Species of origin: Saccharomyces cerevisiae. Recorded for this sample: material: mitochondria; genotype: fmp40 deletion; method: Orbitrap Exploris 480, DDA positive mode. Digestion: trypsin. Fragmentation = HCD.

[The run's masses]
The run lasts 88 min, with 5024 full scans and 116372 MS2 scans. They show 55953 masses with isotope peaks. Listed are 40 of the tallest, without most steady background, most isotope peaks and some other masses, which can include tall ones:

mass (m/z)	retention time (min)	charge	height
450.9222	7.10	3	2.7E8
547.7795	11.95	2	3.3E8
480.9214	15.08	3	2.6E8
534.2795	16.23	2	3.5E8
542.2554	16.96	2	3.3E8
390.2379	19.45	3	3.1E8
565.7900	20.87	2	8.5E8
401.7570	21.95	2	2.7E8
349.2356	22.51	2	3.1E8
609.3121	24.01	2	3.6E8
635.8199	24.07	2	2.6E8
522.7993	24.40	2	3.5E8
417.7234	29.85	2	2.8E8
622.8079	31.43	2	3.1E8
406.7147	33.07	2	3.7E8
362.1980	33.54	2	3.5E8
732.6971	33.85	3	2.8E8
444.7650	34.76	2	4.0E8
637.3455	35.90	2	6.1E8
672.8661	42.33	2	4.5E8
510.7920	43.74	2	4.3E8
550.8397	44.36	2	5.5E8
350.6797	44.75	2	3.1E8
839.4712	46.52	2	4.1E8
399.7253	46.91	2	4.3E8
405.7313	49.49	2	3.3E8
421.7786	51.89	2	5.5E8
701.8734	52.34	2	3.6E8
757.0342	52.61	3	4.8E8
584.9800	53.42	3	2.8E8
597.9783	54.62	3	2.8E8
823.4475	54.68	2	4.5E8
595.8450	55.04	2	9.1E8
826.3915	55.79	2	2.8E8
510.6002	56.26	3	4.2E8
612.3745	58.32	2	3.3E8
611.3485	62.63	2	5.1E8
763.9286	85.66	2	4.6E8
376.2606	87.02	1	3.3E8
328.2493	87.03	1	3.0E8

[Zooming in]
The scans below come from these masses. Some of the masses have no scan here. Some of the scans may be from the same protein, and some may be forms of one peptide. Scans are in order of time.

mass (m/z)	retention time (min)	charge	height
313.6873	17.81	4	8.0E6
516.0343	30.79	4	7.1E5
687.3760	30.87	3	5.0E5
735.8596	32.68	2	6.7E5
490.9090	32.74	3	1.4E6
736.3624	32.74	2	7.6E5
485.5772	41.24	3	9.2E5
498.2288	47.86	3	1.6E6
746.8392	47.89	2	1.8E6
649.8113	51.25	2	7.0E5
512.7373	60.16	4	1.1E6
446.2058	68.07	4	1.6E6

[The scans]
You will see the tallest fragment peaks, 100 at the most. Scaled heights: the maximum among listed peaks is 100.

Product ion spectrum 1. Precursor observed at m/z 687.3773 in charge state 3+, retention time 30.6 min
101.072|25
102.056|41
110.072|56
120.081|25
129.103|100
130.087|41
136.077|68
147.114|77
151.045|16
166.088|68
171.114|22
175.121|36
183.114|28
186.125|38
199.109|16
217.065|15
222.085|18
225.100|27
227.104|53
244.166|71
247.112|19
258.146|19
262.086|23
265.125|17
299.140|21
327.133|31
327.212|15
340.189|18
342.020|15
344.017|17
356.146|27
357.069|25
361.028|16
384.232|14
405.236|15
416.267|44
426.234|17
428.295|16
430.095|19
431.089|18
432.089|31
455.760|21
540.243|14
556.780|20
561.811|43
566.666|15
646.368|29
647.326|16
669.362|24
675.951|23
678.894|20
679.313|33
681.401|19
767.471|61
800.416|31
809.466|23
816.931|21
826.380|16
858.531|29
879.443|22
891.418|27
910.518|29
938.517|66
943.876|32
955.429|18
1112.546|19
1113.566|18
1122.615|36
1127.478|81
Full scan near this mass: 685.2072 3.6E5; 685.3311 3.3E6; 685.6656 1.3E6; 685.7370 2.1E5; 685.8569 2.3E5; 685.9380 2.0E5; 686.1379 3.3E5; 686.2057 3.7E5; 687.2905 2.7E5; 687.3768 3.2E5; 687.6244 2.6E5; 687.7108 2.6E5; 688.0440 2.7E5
Peak labels: 101.072 (imm. Q), 102.056 (imm. E), 129.103 (y1-H2O), 130.087 (y1-NH3), 147.114 (y1), 244.166 (y2), 258.146 (b2), 340.189 (int. PEI), 356.146 (int. EPE), 384.232 (y7++), 405.236 (b7++), 428.295 (y4), 561.811 (y10++), 647.326 (b11++), 681.401 (b6), 767.471 (y7), 809.466 (b7), 816.931 (b14++), 910.518 (a8), 938.517 (b8), 1122.615 (y10)
Best hit: KERPGLQEPEEPEILAPK - probable, 90%
Source protein: Uncharacterized protein YLR283W, mitochondrial (YLR283W, Q05867)

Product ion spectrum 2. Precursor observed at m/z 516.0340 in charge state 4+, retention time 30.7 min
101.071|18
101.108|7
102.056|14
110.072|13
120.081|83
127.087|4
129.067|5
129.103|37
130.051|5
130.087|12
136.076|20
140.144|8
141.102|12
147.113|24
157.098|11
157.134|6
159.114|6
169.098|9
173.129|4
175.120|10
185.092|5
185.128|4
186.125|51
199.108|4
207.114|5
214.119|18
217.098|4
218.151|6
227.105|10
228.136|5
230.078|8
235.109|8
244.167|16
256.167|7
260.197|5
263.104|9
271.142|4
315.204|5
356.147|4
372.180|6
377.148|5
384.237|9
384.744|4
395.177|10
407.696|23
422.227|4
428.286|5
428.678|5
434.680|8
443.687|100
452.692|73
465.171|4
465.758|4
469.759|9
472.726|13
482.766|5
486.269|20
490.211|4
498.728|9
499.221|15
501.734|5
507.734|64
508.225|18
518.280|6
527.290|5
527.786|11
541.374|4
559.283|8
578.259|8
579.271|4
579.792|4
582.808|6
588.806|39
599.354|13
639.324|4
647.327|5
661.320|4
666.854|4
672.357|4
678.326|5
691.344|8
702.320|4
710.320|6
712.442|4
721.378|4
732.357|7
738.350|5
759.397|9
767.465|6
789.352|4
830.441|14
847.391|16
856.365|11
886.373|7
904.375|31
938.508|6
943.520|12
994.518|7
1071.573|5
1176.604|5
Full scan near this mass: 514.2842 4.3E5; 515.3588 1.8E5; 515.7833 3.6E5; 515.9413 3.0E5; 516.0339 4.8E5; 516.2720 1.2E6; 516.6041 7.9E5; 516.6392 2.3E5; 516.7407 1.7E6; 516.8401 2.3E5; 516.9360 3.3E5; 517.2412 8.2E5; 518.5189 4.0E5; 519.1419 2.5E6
Peak labels: 101.071 (imm. Q), 101.108 (a1), 102.056 (imm. E), 129.103 (y1-H2O), 130.087 (y1-NH3), 147.113 (y1), 244.167 (y2), 315.204 (y3), 384.237 (y7++), 428.286 (y4), 469.759 (b8++), 518.280 (b9++), 541.374 (y5), 582.808 (b10++), 647.327 (b11++), 767.465 (y7), 938.508 (b8)
Best hit: KERPGLQEPEEPEILAPK via the M+1 peak - probable, 90%
Source protein: Uncharacterized protein YLR283W, mitochondrial (YLR283W, Q05867)

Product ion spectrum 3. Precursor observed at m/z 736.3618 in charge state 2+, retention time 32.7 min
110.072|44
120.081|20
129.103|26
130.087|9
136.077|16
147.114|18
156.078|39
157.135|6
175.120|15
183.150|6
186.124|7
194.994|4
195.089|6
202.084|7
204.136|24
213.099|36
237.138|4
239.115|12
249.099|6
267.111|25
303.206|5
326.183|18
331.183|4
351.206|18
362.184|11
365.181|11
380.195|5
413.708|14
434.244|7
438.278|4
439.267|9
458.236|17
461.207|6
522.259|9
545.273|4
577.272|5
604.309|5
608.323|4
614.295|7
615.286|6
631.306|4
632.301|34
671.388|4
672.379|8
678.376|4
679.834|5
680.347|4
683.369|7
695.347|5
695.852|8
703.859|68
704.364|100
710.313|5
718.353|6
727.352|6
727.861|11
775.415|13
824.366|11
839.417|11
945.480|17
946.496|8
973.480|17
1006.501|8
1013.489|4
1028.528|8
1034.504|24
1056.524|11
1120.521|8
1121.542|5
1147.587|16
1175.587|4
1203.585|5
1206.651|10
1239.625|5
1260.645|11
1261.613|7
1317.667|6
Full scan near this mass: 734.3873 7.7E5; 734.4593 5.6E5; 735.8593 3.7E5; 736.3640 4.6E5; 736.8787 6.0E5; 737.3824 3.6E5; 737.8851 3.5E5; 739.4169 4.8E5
Peak labels: 120.081 (imm. F), 129.103 (y1-H2O), 130.087 (y1-NH3), 147.114 (y1), 186.124 (y2-H2O), 204.136 (y2), 326.183 (b3-NH3), 351.206 (y3), 365.181 (b7++), 413.708 (b8++), 434.244 (y4-CH4SO), 458.236 (b4), 545.273 (b5), 604.309 (a6), 614.295 (b6-H2O), 615.286 (b6-NH3), 632.301 (b6), 703.859 (parent-CH4SO++), 704.364 (parent-CH4SO++ isotope), 727.352 (parent-NH3++), 775.415 (y7-CH4SO), 839.417 (y7), 945.480 (a9), 973.480 (b9), 1013.489 (y9), 1056.524 (b10-CH4SO), 1120.521 (b10), 1203.585 (b11-CH4SO)
Best hit: RVSDSSPPFM(ox)FGK via the M+1 peak - confident, 99%
Source protein: Fatty aldehyde dehydrogenase HFD1 (HFD1, Q04458)

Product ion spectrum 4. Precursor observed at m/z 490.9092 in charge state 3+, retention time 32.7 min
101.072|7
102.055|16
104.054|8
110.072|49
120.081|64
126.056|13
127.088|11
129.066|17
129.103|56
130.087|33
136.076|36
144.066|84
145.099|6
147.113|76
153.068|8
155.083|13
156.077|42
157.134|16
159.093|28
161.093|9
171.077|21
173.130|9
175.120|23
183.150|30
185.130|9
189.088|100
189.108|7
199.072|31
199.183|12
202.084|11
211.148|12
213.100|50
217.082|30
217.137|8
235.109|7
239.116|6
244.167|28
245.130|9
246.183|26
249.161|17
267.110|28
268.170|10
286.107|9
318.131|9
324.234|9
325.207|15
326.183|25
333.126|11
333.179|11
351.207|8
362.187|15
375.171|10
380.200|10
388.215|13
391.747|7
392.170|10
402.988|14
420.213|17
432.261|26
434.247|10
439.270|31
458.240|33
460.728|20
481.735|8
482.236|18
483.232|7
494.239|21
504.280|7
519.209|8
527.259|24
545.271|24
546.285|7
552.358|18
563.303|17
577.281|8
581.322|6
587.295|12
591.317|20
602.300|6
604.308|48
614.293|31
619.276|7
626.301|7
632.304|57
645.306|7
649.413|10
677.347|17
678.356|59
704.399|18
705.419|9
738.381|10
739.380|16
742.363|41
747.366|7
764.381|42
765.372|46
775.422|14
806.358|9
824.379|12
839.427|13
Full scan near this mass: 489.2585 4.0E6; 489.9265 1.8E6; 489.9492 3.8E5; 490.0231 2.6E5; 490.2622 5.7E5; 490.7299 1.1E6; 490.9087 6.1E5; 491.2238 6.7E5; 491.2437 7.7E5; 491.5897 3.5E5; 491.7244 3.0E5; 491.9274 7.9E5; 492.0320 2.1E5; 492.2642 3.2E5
Peak labels: 104.054 (imm. M), 120.081 (imm. F), 129.103 (y1-H2O), 130.087 (y1-NH3), 147.113 (y1), 326.183 (b3-NH3), 351.207 (y3), 388.215 (y7-CH4SO++), 392.170 (int. PFM(ox)), 420.213 (y7++), 458.240 (b4), 527.259 (b5-H2O), 545.271 (b5), 604.308 (a6), 614.293 (b6-H2O), 632.304 (b6), 645.306 (y5), 742.363 (y6), 775.422 (y7-CH4SO), 839.427 (y7)
Best hit: RVSDSSPPFM(ox)FGK - confident, 99%
Source protein: Fatty aldehyde dehydrogenase HFD1 (HFD1, Q04458)
Further peaks fit a co-eluting peptide: DTSNMWVK/2 at m/z 490.73, with 217.082 (b2), 246.183 (y2), 432.261 (y3), 563.303 (y4), 677.347 (y5), 764.381 (y6)

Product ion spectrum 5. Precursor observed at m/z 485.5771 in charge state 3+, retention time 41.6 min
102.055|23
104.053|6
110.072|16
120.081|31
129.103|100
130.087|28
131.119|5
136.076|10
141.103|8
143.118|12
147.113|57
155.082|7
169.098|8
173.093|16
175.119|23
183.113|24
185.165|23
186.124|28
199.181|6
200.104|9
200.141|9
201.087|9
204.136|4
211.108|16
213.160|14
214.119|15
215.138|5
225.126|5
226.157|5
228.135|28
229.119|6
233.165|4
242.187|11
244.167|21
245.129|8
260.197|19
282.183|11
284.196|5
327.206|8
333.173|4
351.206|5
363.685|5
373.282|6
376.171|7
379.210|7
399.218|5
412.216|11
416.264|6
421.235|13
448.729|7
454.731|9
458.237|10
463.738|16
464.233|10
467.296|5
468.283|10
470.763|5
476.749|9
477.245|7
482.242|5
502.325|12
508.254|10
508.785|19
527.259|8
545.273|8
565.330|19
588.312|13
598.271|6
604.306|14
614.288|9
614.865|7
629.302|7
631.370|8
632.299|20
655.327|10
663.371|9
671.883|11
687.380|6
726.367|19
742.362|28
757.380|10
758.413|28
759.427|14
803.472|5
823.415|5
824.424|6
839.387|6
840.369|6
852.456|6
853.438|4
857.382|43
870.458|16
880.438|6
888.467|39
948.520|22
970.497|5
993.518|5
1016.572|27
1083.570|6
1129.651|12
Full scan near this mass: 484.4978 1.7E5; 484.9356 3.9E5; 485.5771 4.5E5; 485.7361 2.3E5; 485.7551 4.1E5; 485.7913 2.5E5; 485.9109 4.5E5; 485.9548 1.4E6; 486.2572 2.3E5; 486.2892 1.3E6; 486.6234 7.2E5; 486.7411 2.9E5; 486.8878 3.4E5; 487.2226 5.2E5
Compared with scan 4, the neutral mass is about 16.00 Da lighter. Shared peaks include scan 4's b4, b5, b6, y1 and y3. Moved by the same mass, divided by the ion's charge: scan 4's y5 to 629.302, y6 to 726.367, y7 to 823.415, y7++ to 412.216.
Peak labels: 104.053 (imm. M), 120.081 (b2-NH3++), 129.103 (y1-H2O), 130.087 (y1-NH3), 147.113 (y1), 186.124 (y2-H2O), 204.136 (y2), 351.206 (y3), 363.685 (y6++), 412.216 (y7++), 458.237 (b4), 464.233 (y4-H2O), 482.242 (y4), 527.259 (b5-H2O), 545.273 (b5), 604.306 (a6), 614.288 (b6-H2O), 629.302 (y5), 632.299 (b6), 726.367 (y6), 823.415 (y7)
Best hit: RVSDSSPPFMFGK - confident, 99%
Source protein: Fatty aldehyde dehydrogenase HFD1 (HFD1, Q04458)
Further peaks fit a co-eluting peptide: LNVLKEQEELIK/3 at m/z 485.96, with 228.135 (b2), 260.197 (y2), 327.206 (b3), 373.282 (y3), 502.325 (y4), 631.370 (y5), 759.427 (y6), 888.467 (y7), 1016.572 (y8), 1083.570 (b9), 1129.651 (y9)

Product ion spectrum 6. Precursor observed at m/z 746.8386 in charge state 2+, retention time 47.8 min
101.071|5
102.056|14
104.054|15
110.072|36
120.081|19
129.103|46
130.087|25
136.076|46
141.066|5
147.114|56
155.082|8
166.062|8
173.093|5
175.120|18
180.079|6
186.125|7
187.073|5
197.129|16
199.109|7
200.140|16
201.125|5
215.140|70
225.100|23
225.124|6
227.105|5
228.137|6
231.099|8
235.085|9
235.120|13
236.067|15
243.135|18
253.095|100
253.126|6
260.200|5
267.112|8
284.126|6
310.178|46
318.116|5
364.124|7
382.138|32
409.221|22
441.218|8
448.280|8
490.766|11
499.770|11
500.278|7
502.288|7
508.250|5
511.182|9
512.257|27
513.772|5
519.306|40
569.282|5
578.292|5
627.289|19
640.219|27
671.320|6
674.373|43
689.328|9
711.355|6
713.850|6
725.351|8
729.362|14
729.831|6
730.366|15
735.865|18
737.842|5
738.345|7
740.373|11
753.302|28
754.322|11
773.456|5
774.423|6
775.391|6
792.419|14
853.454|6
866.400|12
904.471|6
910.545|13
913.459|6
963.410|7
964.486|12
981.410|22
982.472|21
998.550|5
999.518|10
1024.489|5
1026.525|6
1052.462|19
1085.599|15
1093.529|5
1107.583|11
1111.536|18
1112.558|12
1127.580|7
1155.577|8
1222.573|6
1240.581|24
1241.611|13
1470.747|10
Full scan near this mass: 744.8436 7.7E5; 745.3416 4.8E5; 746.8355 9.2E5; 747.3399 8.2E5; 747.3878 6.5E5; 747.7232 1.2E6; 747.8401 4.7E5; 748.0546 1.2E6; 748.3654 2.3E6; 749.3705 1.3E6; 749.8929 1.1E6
Peak labels: 102.056 (imm. E), 104.054 (imm. M), 110.072 (imm. H), 129.103 (y1-H2O), 130.087 (y1-NH3), 136.076 (imm. Y), 147.114 (y1), 187.073 (int. DA), 215.140 (int. EL-CO), 225.100 (a2), 225.124 (int. EL-H2O), 235.085 (b2-H2O), 243.135 (int. EL), 253.095 (b2), 267.112 (int. HE), 310.178 (y2), 318.116 (int. DAM), 364.124 (b3-H2O), 382.138 (b3), 441.218 (y3), 511.182 (b4), 512.257 (y4), 627.289 (y5), 640.219 (b5), 689.328 (y11++), 737.842 (parent-H2O++), 738.345 (parent-H2O++ isotope), 740.373 (y6), 753.302 (b6), 853.454 (y7), 866.400 (b7), 963.410 (b8-H2O), 964.486 (y8-H2O), 981.410 (b8), 1052.462 (b9), 1093.529 (y9-H2O), 1111.536 (y9), 1222.573 (y10-H2O), 1240.581 (y10)
Best hit: DHEEELIDAMYK - confident, 99%
Source protein: Fatty aldehyde dehydrogenase HFD1 (HFD1, Q04458)

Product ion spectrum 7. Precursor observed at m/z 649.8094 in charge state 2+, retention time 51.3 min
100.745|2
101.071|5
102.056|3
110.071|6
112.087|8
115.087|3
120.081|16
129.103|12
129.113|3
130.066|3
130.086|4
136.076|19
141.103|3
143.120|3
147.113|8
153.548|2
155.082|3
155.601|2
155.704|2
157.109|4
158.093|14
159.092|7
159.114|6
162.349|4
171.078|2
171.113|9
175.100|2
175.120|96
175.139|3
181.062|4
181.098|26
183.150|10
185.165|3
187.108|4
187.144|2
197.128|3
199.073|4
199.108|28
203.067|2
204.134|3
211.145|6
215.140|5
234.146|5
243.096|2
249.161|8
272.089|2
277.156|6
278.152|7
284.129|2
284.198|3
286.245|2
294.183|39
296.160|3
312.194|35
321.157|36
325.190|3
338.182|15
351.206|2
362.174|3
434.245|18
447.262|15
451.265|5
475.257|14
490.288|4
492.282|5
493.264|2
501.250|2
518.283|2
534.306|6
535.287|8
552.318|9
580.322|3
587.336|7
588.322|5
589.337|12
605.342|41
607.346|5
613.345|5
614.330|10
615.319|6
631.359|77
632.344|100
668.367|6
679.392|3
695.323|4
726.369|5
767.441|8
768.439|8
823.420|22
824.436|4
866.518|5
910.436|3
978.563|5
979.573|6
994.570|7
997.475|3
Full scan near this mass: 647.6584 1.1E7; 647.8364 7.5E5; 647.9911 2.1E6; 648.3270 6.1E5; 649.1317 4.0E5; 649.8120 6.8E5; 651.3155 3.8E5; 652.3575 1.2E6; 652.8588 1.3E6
Compared with scan 5, the neutral mass is about 156.11 Da lighter. Shared peaks include scan 5's y1, y2, y3, y6 and y7.
Peak labels: 120.081 (imm. F), 129.103 (y1-H2O), 130.086 (y1-NH3), 147.113 (y1), 159.114 (a2), 187.108 (b2), 204.134 (y2), 284.129 (b3-H2O), 351.206 (y3), 726.369 (y6), 823.420 (y7), 910.436 (y8), 997.475 (y9)
Best hit: VSDSSPPFMFGK - probable, 90%
Source protein: Fatty aldehyde dehydrogenase HFD1 (HFD1, Q04458)

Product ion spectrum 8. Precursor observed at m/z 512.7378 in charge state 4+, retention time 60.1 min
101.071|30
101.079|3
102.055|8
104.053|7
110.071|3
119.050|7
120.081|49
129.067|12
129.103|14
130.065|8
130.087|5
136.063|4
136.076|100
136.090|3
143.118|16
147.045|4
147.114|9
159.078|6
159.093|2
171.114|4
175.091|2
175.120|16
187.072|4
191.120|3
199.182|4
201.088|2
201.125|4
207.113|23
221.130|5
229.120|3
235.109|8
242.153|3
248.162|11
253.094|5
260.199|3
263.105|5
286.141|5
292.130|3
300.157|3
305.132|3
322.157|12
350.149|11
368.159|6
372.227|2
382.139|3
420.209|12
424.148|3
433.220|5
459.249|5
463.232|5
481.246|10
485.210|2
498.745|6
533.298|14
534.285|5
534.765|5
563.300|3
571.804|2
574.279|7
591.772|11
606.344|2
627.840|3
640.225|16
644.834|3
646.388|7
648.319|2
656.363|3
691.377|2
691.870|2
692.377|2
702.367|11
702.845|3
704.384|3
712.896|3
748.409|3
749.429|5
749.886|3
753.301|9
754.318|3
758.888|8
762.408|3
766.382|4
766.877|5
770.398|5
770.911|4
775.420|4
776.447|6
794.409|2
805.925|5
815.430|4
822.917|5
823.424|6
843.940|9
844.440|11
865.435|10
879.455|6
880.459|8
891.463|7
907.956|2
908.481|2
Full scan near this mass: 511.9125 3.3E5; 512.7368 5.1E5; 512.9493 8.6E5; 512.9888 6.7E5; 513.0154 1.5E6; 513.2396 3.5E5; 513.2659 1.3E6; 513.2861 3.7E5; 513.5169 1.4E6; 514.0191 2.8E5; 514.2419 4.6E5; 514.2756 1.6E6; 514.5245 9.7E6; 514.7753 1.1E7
Against scan 6, this peptide measures about 555.26 Da heavier. The peaks in common include scan 6's b2, b3, b5 and b6. Moved by the same mass: scan 6's y1 to 702.367 (y5 here), y2 to 865.435 (y6 here).
Peak labels: 102.055 (imm. E), 104.053 (imm. M), 110.071 (imm. H), 120.081 (imm. F), 136.076 (imm. Y), 175.120 (y1), 253.094 (b2), 300.157 (int. IDA), 382.139 (b3), 433.220 (y6++), 459.249 (y3), 498.745 (y7++), 574.279 (y4), 591.772 (y9++), 640.225 (b5), 648.319 (y10++), 702.367 (y5), 753.301 (b6), 865.435 (y6)
Best hit: DHEEELIDAMYKDFHR - confident, 99%
Source protein: Fatty aldehyde dehydrogenase HFD1 (HFD1, Q04458)
Further peaks fit a co-eluting peptide: ETHIPLAEILGDTK/3 at m/z 512.95, with 147.114 (y1), 248.162 (y2), 368.159 (b3), 420.209 (y4), 481.246 (b4), 533.298 (y5), 691.377 (b6), 775.420 (y7), 891.463 (b8)

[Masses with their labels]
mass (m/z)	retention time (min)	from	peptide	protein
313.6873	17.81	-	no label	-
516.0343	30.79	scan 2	KERPGLQEPEEPEILAPK via the M+1 peak	YLR283W
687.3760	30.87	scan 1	KERPGLQEPEEPEILAPK	YLR283W
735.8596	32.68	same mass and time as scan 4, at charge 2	RVSDSSPPFM(ox)FGK	HFD1
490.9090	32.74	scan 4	RVSDSSPPFM(ox)FGK	HFD1
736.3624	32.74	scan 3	RVSDSSPPFM(ox)FGK via the M+1 peak	HFD1
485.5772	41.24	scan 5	RVSDSSPPFMFGK	HFD1
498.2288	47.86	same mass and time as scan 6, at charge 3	DHEEELIDAMYK	HFD1
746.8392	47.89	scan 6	DHEEELIDAMYK	HFD1
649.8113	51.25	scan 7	VSDSSPPFMFGK	HFD1
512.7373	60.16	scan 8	DHEEELIDAMYKDFHR	HFD1
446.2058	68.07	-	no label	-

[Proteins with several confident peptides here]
- Scans 3, 4, 5, 6, 7 and 8: 4 peptides of Fatty aldehyde dehydrogenase HFD1 (HFD1, Q04458). These scans cover residues 62-77 and 109-121 of its 532 residues.